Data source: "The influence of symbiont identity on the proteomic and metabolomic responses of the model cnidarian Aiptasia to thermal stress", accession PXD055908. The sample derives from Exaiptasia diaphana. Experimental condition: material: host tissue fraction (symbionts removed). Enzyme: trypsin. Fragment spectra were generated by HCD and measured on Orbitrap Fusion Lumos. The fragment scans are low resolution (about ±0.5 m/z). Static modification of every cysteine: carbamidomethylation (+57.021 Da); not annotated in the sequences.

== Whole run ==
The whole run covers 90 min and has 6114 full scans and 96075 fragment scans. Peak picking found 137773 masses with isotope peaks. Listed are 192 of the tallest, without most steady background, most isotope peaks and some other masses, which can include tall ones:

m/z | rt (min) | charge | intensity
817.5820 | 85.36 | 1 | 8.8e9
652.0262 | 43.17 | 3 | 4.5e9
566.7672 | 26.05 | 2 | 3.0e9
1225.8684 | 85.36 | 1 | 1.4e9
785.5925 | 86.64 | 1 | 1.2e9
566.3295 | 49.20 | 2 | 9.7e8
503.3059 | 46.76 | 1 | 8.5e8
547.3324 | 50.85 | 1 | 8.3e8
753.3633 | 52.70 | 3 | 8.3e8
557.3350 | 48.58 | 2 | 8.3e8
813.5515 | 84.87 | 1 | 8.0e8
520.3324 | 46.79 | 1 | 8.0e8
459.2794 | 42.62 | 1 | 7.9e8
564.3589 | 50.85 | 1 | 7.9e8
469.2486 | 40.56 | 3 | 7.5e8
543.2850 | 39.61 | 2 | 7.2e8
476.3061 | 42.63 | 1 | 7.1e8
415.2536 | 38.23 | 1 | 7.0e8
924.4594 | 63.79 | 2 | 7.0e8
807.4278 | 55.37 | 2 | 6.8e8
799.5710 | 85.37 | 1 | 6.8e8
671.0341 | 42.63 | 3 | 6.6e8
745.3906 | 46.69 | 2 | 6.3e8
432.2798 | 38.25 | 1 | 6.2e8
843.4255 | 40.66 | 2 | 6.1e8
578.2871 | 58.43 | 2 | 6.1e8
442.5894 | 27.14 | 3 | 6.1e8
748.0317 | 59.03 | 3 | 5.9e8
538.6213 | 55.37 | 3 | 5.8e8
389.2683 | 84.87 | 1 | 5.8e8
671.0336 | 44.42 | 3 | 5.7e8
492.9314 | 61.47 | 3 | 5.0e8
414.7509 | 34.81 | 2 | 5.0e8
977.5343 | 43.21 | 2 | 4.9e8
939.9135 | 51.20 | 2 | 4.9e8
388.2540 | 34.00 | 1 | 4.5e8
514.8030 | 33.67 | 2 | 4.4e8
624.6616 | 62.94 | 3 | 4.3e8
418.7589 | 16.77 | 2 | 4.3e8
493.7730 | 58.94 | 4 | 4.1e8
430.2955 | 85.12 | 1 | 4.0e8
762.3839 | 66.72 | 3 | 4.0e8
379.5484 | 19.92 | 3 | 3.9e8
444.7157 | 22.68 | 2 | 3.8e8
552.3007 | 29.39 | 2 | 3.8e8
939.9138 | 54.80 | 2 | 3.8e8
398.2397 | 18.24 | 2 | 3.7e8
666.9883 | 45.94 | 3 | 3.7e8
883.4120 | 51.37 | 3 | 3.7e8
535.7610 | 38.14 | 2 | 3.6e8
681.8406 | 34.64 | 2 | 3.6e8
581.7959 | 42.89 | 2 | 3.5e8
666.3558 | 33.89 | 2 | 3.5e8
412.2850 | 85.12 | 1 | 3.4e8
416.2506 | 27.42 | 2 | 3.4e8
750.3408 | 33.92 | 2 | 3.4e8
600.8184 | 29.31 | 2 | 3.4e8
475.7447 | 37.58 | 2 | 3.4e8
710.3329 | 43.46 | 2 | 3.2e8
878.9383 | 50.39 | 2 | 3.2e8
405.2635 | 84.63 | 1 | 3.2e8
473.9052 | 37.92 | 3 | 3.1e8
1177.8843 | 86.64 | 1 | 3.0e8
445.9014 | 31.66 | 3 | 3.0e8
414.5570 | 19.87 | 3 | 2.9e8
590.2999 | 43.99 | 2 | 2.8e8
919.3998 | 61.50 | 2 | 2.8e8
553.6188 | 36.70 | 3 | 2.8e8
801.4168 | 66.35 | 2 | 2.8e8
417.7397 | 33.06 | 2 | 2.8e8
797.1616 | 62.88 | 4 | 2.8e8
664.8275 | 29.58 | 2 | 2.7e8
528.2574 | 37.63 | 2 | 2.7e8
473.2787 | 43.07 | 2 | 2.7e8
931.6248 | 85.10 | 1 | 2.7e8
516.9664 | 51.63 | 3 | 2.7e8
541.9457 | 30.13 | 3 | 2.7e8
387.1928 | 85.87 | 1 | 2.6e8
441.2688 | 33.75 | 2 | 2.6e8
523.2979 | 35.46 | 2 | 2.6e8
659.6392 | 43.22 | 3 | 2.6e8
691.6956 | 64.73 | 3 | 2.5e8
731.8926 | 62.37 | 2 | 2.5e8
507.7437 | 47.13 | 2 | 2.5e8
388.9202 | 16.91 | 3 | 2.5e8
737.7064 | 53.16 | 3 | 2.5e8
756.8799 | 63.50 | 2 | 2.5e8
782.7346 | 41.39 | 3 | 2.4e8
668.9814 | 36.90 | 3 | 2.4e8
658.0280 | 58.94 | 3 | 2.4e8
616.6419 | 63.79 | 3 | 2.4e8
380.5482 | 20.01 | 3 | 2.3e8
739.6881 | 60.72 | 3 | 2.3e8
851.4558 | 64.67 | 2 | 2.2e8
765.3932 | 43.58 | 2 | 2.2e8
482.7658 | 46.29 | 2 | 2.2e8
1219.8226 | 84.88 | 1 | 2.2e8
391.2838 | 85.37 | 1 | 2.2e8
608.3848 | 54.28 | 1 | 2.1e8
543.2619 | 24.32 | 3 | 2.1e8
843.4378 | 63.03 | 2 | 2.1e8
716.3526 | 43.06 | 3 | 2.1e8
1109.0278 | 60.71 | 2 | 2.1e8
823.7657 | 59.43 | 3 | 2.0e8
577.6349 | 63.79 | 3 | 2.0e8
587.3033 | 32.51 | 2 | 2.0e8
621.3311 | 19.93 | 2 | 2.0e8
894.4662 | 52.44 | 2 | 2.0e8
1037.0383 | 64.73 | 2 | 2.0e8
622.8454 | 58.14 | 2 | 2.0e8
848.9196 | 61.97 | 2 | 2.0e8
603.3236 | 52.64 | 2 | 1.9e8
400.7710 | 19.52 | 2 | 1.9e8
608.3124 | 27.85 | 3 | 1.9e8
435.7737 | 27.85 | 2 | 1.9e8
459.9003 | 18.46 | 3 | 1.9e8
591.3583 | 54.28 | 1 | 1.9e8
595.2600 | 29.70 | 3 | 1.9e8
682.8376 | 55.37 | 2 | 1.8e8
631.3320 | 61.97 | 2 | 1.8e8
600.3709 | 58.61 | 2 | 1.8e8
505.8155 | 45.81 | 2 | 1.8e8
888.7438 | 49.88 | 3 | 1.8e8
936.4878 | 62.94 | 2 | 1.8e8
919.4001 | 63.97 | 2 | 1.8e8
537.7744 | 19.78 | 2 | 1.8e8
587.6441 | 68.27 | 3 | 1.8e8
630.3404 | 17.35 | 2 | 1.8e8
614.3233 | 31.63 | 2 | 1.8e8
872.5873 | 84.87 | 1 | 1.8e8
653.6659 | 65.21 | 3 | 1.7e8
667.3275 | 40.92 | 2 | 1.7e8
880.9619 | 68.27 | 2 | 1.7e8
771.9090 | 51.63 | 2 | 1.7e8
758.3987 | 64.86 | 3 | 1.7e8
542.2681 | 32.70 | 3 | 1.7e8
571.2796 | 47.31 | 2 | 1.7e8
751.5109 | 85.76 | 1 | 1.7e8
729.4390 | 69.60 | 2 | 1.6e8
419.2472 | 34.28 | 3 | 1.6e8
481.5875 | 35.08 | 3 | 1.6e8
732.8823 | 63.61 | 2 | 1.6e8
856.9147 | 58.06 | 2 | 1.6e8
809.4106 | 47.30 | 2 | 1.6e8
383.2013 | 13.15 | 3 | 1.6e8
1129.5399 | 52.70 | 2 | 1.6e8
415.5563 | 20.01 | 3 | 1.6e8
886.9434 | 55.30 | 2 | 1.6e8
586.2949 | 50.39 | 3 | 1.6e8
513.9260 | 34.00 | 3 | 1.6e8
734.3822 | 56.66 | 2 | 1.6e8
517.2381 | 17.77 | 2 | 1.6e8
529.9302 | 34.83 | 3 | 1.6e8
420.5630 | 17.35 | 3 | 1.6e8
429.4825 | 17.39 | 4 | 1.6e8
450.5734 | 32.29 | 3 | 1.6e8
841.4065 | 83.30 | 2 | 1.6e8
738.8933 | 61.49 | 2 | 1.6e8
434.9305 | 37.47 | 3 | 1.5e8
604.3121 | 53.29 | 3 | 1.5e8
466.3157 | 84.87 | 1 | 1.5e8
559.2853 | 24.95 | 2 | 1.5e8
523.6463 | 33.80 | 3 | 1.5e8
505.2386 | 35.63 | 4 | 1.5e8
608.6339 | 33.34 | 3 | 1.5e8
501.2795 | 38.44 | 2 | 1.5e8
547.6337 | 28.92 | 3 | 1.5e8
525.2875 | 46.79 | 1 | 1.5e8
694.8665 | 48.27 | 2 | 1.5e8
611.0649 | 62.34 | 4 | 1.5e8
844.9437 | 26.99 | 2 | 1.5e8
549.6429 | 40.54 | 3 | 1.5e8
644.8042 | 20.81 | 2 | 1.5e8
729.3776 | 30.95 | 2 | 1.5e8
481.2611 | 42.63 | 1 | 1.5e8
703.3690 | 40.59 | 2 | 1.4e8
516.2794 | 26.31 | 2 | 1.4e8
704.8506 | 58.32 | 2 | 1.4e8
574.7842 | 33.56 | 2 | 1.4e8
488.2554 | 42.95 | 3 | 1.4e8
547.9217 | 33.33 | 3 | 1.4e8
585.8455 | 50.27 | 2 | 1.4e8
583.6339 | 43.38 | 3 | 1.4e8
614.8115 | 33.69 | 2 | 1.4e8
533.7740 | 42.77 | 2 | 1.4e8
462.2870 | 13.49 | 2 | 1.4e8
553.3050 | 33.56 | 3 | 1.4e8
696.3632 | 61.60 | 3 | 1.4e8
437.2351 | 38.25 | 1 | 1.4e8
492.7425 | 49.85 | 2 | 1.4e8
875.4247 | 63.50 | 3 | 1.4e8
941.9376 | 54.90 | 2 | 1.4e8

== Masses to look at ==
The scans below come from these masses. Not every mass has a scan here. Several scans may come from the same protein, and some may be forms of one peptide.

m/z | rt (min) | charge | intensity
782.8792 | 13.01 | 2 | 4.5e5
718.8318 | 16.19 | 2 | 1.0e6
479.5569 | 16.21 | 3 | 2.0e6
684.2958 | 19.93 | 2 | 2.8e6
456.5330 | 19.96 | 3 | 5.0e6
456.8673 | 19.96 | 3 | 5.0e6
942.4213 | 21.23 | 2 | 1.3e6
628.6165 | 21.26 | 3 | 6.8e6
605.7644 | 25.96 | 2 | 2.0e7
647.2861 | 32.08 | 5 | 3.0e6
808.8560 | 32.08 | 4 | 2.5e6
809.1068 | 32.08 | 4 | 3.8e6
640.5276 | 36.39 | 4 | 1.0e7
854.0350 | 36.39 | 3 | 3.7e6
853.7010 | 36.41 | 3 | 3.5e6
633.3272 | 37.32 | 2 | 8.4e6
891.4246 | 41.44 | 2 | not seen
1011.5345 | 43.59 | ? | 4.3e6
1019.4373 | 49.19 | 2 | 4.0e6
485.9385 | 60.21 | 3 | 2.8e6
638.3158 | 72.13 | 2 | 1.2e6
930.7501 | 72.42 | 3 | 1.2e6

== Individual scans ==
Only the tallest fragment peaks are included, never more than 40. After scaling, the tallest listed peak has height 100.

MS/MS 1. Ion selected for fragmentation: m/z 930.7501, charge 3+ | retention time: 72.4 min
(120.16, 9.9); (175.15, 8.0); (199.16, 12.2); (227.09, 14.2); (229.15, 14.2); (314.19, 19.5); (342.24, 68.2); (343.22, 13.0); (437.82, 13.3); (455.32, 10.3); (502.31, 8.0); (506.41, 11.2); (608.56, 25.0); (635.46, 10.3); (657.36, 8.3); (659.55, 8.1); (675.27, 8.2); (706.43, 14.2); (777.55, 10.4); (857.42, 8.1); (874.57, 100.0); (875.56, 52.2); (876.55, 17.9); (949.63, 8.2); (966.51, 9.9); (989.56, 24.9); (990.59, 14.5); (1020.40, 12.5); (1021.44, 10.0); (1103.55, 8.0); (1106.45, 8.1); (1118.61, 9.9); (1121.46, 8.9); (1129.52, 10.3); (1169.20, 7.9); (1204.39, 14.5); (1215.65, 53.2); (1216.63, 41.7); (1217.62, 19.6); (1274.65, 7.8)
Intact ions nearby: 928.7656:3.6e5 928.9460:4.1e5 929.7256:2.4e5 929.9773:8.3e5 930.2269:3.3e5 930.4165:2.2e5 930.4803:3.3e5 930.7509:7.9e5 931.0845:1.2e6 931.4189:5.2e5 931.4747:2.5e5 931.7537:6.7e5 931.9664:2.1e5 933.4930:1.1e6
Proposed peptide: [+42.0106]-ADLLGDDSHYSEETPEDPAAEFLAR 99%
Protein: Clathrin light chain (A0A913XW21)
Interpreted peaks:
Imm-F: 120.16
y1: 175.15
b2: 229.15
a3: 314.19
b3: 342.24
y8^2: 437.82
b4: 455.32
y4: 506.41
y11^2: 608.56
y5: 635.46
y6: 706.43
y7: 777.55
y8-NH3: 857.42
y8: 874.57
y8 iso1: 875.56
b9: 966.51
y9: 989.56
y9 iso1: 990.59
y10: 1118.61
b10: 1129.52
y11: 1215.65

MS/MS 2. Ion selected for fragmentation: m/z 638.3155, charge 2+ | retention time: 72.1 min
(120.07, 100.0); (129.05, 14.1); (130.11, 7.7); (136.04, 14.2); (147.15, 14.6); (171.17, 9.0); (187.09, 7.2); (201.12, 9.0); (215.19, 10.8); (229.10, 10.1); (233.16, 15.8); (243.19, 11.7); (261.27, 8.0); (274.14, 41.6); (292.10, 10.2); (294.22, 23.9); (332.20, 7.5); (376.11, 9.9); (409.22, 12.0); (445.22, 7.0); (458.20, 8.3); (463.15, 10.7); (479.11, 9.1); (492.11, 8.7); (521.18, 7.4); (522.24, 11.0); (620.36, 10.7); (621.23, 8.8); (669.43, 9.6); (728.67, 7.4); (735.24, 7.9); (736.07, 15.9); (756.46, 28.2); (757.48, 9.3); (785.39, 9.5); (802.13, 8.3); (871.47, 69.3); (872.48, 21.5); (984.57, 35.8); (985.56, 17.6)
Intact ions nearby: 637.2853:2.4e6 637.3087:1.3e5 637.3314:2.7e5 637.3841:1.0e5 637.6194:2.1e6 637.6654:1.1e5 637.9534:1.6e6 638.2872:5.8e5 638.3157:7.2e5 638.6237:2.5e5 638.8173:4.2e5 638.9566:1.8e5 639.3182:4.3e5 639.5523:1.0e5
Proposed peptide: GSFLDSFIDFK 99%
Protein: Uncharacterized protein (A0A913X3W8)
Interpreted peaks:
Imm-F: 120.07
y1-H2O: 129.05
y1: 147.15
b3-H2O: 274.14
b3: 292.10
y2: 294.22
y3: 409.22
y4: 522.24
y5: 669.43
y6: 756.46
y6 iso1: 757.48
y7: 871.47
y7 iso1: 872.48
y8: 984.57
y8 iso1: 985.56

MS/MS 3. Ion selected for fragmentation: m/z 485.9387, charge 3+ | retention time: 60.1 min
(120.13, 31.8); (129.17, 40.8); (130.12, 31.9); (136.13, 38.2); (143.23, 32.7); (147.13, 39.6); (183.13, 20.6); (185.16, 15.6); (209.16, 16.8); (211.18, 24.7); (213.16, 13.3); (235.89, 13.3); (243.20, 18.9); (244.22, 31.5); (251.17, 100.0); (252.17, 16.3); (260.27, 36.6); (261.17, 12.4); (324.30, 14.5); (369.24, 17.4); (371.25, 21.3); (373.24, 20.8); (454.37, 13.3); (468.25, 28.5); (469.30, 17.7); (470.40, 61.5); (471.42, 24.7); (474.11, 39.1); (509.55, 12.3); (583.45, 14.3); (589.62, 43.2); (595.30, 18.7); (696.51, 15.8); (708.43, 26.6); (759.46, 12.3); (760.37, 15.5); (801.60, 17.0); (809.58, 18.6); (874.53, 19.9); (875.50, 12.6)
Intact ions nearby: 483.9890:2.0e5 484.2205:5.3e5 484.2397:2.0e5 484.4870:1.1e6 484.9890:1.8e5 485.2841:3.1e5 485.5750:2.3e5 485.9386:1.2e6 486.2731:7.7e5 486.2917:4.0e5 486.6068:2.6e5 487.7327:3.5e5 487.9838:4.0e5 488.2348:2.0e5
Proposed peptide: DYCAHLLIPLIK 99%
Protein: NADH dehydrogenase [ubiquinone] 1 beta subcomplex subunit 7 (A0A913X1N0)
Interpreted peaks:
y1-H2O: 129.17
Imm-Y: 136.13
y1: 147.13
y4^2: 235.89
y2-NH3: 243.20
a2: 251.17
y2: 260.27
b5^2: 324.30
y3: 373.24
y4: 470.40
y4 iso1: 471.42
y8^2: 474.11
y9^2: 509.55
y5: 583.45
y10^2: 589.62
y6: 696.51
b6: 760.37
y7: 809.58

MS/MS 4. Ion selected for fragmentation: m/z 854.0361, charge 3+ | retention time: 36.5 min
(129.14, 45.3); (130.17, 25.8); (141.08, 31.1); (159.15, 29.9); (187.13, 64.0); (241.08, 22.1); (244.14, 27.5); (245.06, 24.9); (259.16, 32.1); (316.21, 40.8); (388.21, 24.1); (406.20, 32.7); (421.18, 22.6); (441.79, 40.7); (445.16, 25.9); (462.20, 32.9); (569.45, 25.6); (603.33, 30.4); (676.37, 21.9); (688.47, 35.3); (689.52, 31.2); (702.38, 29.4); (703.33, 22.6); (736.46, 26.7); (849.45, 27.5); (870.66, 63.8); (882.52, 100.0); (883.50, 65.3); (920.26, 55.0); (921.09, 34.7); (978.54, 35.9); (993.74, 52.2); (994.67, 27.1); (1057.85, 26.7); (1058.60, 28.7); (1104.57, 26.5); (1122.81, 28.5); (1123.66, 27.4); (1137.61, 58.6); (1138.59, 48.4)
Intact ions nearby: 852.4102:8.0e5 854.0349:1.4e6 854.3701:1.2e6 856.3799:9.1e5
Proposed peptide: ADEEEFVSERDDPSAPGHEWEK at M+1 90%
Protein: Clathrin light chain (A0A913XW21)
Interpreted peaks:
y1-H2O: 129.14
Imm-W: 159.15
b2: 187.13
y2-NH3: 259.16
b3: 316.21
y7^2: 441.79
b4: 445.16
y3: 462.20
y10^2: 569.45
y15^2: 870.66
y7: 882.52
y7 iso1: 883.50
y16^2: 920.26
y17^2: 993.74
y18^2: 1057.85
y19^2: 1122.81
y10: 1137.61
y10 iso1: 1138.59

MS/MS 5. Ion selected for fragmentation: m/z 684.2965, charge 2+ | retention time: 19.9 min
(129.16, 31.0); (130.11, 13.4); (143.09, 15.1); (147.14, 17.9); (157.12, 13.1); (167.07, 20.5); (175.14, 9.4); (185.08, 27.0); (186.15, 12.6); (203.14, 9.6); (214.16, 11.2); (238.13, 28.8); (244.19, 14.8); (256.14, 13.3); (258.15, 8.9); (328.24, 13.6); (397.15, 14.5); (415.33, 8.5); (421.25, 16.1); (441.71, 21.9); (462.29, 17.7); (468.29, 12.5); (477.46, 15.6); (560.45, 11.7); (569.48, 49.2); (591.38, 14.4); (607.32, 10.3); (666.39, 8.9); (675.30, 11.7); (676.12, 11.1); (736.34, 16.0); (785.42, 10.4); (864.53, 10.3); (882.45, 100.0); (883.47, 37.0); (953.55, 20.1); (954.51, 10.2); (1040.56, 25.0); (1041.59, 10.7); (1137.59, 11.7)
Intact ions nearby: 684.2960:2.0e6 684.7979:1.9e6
Proposed peptide: DDPSAPGHEWEK 99%
Protein: Clathrin light chain (A0A913XW21)
Interpreted peaks:
y1-H2O: 129.16
y1: 147.14
a2: 203.14
y2-H2O: 258.15
b3: 328.24
b4-H2O: 397.15
b4: 415.33
y7^2: 441.71
y3: 462.29
b5-H2O: 468.29
y8^2: 477.46
y10-H2O^2: 560.45
y10^2: 569.48
y4: 591.38
precursor-H2O^2: 675.30
y6: 785.42
y7: 882.45
y7 iso1: 883.47
y8: 953.55
y8 iso1: 954.51
y9: 1040.56
y9 iso1: 1041.59
y10: 1137.59

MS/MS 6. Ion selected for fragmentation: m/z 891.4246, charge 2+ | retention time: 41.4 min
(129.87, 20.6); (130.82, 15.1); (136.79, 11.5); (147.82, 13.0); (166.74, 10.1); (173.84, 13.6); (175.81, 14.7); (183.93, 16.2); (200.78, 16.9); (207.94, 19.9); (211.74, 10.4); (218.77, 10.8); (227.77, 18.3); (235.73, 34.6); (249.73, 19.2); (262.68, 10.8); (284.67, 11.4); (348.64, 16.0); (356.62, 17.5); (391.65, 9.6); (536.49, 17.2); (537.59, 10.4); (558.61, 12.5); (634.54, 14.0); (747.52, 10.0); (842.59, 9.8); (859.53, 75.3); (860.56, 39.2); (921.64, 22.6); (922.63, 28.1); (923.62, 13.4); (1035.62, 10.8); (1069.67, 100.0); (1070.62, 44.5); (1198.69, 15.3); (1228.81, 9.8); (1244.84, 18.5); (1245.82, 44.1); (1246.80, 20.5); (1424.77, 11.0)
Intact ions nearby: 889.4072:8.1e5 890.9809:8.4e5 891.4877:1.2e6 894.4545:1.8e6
Proposed peptide: AQTGPEEPLPQGWESR 90%
Protein: E3 ubiquitin-protein ligase (A0A913XPI6)
Interpreted peaks:
y5: 634.54
y7: 859.53
y7 iso1: 860.56
y9: 1069.67
y9 iso1: 1070.62
y10: 1198.69
y12: 1424.77

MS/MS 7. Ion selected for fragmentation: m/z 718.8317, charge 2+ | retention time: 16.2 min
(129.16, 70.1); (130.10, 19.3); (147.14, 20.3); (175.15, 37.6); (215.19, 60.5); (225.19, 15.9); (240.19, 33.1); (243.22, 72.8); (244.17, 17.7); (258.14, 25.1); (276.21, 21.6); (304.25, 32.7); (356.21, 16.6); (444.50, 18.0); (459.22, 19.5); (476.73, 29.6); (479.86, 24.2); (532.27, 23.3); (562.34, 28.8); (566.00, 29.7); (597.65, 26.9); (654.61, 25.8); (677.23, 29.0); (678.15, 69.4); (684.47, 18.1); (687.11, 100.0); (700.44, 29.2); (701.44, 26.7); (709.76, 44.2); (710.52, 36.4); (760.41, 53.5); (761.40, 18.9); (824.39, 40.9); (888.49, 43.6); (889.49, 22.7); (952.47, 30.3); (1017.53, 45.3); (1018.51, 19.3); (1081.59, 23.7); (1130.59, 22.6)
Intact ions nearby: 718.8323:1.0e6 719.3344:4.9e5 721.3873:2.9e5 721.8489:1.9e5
Proposed peptide: ELLEKM[+15.9949]DEEER 99%
Protein: Clathrin light chain (A0A913XW21)
Interpreted peaks:
y1: 175.15
a2: 215.19
b2-H2O: 225.19
b2: 243.22
y2: 304.25
b3: 356.21
y7^2: 476.73
y8-H2O^2: 532.27
y4: 562.34
y10^2: 654.61
y5: 677.23
precursor-H2O^2: 709.76
b6: 760.41
b6 iso1: 761.40
y6: 824.39
y7: 952.47
y8: 1081.59

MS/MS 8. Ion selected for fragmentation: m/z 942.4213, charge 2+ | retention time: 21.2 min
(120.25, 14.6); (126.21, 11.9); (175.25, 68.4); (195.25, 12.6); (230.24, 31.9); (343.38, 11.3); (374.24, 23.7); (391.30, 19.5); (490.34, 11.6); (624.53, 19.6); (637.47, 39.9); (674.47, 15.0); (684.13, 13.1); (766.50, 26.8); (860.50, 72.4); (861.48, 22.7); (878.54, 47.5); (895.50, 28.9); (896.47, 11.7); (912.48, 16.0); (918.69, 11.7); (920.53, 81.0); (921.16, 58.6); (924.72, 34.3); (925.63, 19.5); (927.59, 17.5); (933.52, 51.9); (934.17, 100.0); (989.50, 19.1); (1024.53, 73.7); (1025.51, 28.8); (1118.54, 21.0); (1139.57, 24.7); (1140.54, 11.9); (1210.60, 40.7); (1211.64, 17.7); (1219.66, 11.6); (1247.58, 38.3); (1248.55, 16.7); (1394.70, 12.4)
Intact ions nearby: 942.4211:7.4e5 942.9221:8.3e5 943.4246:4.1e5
Proposed peptide: TQSSNRADEEEFVSER 99%
Protein: Clathrin light chain (A0A913XW21)
Interpreted peaks:
Imm-F: 120.25
y1: 175.25
b2: 230.24
y3-NH3: 374.24
y3: 391.30
y4: 490.34
b11^2: 624.53
y5: 637.47
b6: 674.47
y11^2: 684.13
y6: 766.50
b8: 860.50
b8 iso1: 861.48
y7: 895.50
y7 iso1: 896.47
precursor-H2O^2: 933.52
b9: 989.50
y8: 1024.53
y8 iso1: 1025.51
b10: 1118.54
y9: 1139.57
y9 iso1: 1140.54
y10: 1210.60
y10 iso1: 1211.64
b11: 1247.58
b11 iso1: 1248.55
b12: 1394.70

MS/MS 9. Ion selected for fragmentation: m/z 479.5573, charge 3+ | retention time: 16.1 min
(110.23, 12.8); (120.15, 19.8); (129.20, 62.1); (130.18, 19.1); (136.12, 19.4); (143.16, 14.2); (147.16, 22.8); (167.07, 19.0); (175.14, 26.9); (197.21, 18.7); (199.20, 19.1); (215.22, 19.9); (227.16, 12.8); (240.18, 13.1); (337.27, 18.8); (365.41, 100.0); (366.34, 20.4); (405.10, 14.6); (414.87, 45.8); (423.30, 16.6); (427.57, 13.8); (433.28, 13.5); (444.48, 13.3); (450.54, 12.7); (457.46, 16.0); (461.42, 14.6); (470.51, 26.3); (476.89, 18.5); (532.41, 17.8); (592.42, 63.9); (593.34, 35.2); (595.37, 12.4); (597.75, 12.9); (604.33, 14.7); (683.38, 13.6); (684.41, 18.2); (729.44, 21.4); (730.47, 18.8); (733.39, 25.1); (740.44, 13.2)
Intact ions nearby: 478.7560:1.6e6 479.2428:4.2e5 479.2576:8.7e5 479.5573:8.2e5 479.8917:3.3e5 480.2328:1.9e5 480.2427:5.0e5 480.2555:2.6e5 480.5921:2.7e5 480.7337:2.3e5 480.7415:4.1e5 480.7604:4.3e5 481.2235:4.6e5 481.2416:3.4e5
Proposed peptide: ELLEKM[+15.9949]DEEER 90%
Protein: Clathrin light chain (A0A913XW21)
Interpreted peaks:
y1: 175.14
a2: 215.22
y3: 433.28
y7^2: 476.89
b5-H2O: 595.37
y9^2: 597.75

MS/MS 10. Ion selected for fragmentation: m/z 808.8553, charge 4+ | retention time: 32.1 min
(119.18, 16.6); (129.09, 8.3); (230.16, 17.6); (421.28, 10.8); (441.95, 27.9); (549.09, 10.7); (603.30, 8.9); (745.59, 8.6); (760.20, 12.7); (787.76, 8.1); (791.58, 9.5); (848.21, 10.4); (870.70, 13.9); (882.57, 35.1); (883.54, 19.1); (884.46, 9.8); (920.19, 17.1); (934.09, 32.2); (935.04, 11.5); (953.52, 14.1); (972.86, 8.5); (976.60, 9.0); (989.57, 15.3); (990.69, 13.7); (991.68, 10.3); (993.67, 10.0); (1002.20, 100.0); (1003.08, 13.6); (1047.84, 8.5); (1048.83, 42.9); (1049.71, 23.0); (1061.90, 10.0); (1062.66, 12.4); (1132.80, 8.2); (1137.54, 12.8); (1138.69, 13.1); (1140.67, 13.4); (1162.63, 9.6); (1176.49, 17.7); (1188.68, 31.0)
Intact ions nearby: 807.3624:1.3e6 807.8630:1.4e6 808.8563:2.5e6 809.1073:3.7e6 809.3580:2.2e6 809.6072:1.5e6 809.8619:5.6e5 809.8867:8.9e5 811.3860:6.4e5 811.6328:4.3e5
Relative to scan 5, this peptide measures about 1864.81 Da heavier. Recurring here: that scan's y7, y7^2, y8 and y10.
Proposed peptide: TQSSNRADEEEFVSERDDPSAPGHEWEK 90%
Protein: Clathrin light chain (A0A913XW21)
Interpreted peaks:
y1-H2O: 129.09
b2: 230.16
y7^2: 441.95
y15^2: 870.70
y7: 882.57
y7 iso1: 883.54
y16^2: 920.19
y8: 953.52
y25^3: 972.86
b9: 989.57
y17^2: 993.67
y26^3: 1002.20
b18^2: 1048.83
y10: 1137.54
b20^2: 1140.67
b21^2: 1176.49

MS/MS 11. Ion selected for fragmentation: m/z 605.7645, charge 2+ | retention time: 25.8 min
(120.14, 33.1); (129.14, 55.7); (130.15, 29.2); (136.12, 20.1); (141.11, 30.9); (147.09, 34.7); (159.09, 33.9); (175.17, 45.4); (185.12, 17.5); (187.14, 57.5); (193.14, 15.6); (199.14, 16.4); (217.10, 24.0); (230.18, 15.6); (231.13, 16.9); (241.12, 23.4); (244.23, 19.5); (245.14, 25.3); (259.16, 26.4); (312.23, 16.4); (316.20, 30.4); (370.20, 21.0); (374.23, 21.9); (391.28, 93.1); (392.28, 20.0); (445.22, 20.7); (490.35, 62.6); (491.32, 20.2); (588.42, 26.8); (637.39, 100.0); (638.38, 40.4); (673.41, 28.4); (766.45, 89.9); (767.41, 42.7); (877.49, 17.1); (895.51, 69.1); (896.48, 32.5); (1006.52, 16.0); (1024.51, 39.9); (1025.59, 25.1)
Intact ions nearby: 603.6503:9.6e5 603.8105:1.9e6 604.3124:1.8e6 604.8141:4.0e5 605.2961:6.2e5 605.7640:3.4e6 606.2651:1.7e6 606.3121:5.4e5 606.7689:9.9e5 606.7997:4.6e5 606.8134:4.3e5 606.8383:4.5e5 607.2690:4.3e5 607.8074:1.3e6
Relative to scan 8, the neutral mass is about 673.31 Da lighter. The peaks in common include scan 8's y1, y3, y4, y5, y6, y7 and y8. Moved by the same mass: scan 8's b8 to 187.14 (b2 here), b9 to 316.20 (b3 here), b10 to 445.22 (b4 here).
Proposed peptide: ADEEEFVSER 99%
Protein: Clathrin light chain (A0A913XW21)
Interpreted peaks:
Imm-F: 120.14
a2: 159.09
y1: 175.17
b2: 187.14
b3: 316.20
y3-NH3: 374.23
y3: 391.28
y3 iso1: 392.28
b4: 445.22
y4: 490.35
y4 iso1: 491.32
y5: 637.39
y5 iso1: 638.38
y6: 766.45
y6 iso1: 767.41
y7-H2O: 877.49
y7: 895.51
y7 iso1: 896.48
y8-H2O: 1006.52
y8: 1024.51
y8 iso1: 1025.59

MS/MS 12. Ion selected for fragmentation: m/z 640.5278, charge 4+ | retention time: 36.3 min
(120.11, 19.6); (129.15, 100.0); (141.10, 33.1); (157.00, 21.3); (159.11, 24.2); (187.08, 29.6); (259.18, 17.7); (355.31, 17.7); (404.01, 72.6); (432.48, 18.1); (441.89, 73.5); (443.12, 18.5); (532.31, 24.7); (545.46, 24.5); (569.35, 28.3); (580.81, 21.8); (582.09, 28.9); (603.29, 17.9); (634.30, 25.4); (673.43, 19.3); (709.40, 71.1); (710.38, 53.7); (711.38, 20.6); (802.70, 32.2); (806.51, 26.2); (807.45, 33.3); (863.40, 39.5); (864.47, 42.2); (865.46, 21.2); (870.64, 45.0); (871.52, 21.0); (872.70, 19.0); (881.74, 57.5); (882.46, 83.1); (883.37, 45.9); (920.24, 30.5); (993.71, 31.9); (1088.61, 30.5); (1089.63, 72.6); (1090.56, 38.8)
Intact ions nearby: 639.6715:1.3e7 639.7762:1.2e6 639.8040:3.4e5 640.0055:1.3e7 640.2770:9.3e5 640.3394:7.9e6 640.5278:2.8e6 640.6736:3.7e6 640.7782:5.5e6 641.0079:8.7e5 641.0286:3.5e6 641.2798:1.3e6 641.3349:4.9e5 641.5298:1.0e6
Relative to scan 10, the neutral mass is about 673.31 Da lighter. Recurring here: scan 10's y7, y7^2, y15^2, y16^2 and y17^2.
Proposed peptide: ADEEEFVSERDDPSAPGHEWEK 90%
Protein: Clathrin light chain (A0A913XW21)
Interpreted peaks:
Imm-F: 120.11
y1-H2O: 129.15
Imm-W: 159.11
b2: 187.08
y2-NH3: 259.18
y7^2: 441.89
y10^2: 569.35
y15^3: 580.81
y15^2: 870.64
y7: 882.46
y7 iso1: 883.37
y16^2: 920.24
y17^2: 993.71

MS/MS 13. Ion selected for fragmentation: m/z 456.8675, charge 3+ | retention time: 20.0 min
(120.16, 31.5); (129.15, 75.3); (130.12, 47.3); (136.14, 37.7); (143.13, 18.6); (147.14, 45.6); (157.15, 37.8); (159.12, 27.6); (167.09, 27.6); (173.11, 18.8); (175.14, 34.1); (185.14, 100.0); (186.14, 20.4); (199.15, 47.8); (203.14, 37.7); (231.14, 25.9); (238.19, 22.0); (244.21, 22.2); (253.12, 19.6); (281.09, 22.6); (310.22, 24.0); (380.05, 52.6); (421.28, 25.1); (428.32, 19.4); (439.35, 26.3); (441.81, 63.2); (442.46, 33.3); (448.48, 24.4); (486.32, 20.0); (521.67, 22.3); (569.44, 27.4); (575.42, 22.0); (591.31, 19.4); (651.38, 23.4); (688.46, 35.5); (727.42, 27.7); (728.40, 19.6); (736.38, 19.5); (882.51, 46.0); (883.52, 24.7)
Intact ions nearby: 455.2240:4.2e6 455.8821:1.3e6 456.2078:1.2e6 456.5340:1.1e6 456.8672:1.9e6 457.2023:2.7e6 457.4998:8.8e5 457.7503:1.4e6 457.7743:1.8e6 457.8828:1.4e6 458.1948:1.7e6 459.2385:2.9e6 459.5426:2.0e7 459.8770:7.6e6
Proposed peptide: DDPSAPGHEWEK at M+1 90%
Protein: Clathrin light chain (A0A913XW21)
Interpreted peaks:
y1-H2O: 129.15
y1: 147.14
Imm-W: 159.12
a2: 203.14
b2: 231.14
b3-H2O: 310.22
y10^3: 380.05
y7^2: 441.81
b5: 486.32
y10^2: 569.44
y4: 591.31
y7: 882.51
y7 iso1: 883.52

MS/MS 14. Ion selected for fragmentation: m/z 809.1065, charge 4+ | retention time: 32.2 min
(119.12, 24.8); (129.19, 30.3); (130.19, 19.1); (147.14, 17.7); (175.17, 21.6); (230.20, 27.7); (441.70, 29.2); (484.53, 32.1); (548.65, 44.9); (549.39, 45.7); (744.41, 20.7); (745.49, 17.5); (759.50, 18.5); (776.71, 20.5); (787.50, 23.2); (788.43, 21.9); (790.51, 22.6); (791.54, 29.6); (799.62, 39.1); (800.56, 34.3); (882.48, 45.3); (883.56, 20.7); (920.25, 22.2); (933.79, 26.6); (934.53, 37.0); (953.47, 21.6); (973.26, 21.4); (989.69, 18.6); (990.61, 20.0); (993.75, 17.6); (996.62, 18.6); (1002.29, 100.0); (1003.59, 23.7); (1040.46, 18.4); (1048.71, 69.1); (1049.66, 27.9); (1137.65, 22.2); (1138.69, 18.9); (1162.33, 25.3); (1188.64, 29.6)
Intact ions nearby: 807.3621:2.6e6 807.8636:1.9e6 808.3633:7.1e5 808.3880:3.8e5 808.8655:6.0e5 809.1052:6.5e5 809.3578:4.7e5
Proposed peptide: TQSSNRADEEEFVSERDDPSAPGHEWEK at M+1 98%
Protein: Clathrin light chain (A0A913XW21)
Interpreted peaks:
y1-H2O: 129.19
y1: 147.14
b2: 230.20
y7^2: 441.70
y7: 882.48
y7 iso1: 883.56
y16^2: 920.25
b16^2: 933.79
y8: 953.47
b9: 989.69
y17^2: 993.75
y9: 1040.46
b18^2: 1048.71
y10: 1137.65
y10 iso1: 1138.69

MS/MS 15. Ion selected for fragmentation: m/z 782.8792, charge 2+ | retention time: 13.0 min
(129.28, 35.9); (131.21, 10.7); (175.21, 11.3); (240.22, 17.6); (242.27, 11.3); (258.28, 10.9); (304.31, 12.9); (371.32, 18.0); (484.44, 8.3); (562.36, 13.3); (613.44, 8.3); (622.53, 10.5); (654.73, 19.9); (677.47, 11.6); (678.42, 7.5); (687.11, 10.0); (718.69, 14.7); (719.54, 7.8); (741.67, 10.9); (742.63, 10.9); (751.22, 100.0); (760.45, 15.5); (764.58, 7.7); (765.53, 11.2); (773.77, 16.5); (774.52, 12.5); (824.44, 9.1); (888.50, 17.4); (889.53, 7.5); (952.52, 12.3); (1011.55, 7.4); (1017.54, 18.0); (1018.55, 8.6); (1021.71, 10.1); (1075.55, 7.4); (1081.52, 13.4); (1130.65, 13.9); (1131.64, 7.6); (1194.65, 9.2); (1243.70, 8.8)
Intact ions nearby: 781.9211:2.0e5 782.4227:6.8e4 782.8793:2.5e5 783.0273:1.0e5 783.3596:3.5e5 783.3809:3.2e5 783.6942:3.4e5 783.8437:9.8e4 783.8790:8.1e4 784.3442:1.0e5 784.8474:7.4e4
Against scan 7, the neutral mass is about 128.10 Da heavier. The peaks in common include that scan's y1, y2, y4, y5, y6, y7, y8 and y10^2. Shifted by that mass: scan 7's b2 to 371.32 (b3 here), b3 to 484.44 (b4 here), b6 to 888.50 (b7 here).
Proposed peptide: KELLEKM[+15.9949]DEEER 99%
Protein: Clathrin light chain (A0A913XW21)
Interpreted peaks:
y1: 175.21
b2-H2O: 240.22
b2: 258.28
y2: 304.31
b3: 371.32
b4: 484.44
y4: 562.36
b5: 613.44
y10^2: 654.73
y5: 677.47
b6: 741.67
y6: 824.44
b7: 888.50
b7 iso1: 889.53
y7: 952.52
y8: 1081.52
y9: 1194.65
b10-H2O: 1243.70

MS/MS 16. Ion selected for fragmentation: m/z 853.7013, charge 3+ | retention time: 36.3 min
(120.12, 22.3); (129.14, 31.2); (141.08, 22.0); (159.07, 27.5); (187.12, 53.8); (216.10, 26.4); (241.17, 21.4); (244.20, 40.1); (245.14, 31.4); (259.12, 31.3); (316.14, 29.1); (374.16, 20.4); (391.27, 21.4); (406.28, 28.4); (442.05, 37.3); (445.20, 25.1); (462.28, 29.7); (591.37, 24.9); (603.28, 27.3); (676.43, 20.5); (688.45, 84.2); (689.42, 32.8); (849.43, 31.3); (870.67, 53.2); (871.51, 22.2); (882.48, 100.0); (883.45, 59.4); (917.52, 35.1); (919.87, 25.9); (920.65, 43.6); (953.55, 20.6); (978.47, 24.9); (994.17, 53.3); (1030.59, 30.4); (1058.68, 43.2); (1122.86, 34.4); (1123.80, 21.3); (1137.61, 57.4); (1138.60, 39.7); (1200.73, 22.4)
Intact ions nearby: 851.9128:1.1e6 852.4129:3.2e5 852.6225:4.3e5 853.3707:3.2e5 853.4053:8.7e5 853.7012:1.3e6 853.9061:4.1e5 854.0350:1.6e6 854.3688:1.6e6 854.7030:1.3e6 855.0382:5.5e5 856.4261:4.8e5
Same neutral mass as scan 12, in a different charge state and at about the same time. Recurring here: scan 12's b2, y7, y15^2 and y16^2.
Proposed peptide: ADEEEFVSERDDPSAPGHEWEK 90%
Protein: Clathrin light chain (A0A913XW21)
Interpreted peaks:
Imm-F: 120.12
y1-H2O: 129.14
b2: 187.12
b3: 316.14
b4: 445.20
y3: 462.28
y4: 591.37
y15^2: 870.67
y7: 882.48
y7 iso1: 883.45
y16^2: 919.87
y8: 953.55
y19^2: 1122.86
y10: 1137.61
y10 iso1: 1138.60

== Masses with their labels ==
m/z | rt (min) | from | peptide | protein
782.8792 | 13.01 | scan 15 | KELLEKM[+15.9949]DEEER | Clathrin light chain (A0A913XW21)
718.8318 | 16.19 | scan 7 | ELLEKM[+15.9949]DEEER | Clathrin light chain (A0A913XW21)
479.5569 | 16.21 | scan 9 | ELLEKM[+15.9949]DEEER | Clathrin light chain (A0A913XW21)
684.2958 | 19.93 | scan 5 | DDPSAPGHEWEK | Clathrin light chain (A0A913XW21)
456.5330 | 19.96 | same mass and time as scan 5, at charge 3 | DDPSAPGHEWEK | Clathrin light chain (A0A913XW21)
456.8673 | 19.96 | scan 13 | DDPSAPGHEWEK at M+1 | Clathrin light chain (A0A913XW21)
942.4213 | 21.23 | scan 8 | TQSSNRADEEEFVSER | Clathrin light chain (A0A913XW21)
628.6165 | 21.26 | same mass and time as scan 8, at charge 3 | TQSSNRADEEEFVSER | Clathrin light chain (A0A913XW21)
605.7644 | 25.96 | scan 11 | ADEEEFVSER | Clathrin light chain (A0A913XW21)
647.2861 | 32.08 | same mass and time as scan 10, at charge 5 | TQSSNRADEEEFVSERDDPSAPGHEWEK | Clathrin light chain (A0A913XW21)
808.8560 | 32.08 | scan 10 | TQSSNRADEEEFVSERDDPSAPGHEWEK | Clathrin light chain (A0A913XW21)
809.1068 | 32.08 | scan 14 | TQSSNRADEEEFVSERDDPSAPGHEWEK at M+1 | Clathrin light chain (A0A913XW21)
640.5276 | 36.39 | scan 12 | ADEEEFVSERDDPSAPGHEWEK | Clathrin light chain (A0A913XW21)
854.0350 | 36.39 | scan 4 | ADEEEFVSERDDPSAPGHEWEK at M+1 | Clathrin light chain (A0A913XW21)
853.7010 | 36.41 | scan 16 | ADEEEFVSERDDPSAPGHEWEK | Clathrin light chain (A0A913XW21)
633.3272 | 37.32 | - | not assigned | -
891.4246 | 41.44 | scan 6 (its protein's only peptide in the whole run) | AQTGPEEPLPQGWESR | E3 ubiquitin-protein ligase (A0A913XPI6) (rests on one peptide)
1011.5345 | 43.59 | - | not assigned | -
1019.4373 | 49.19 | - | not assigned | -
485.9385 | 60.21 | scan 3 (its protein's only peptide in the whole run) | DYCAHLLIPLIK | NADH dehydrogenase [ubiquinone] 1 beta subcomplex subunit 7 (A0A913X1N0) (rests on one peptide)
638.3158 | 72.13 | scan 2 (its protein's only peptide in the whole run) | GSFLDSFIDFK | Uncharacterized protein (A0A913X3W8) (rests on one peptide)
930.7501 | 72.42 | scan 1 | [+42.0106]-ADLLGDDSHYSEETPEDPAAEFLAR | Clathrin light chain (A0A913XW21)

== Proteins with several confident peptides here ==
- Scans 1, 4, 5, 7, 8, 9, 10, 11, 12, 13, 14, 15 and 16: 8 peptides of Clathrin light chain (A0A913XW21). These scans cover residues 2-26, 96-107 and 135-162 of its 198 residues.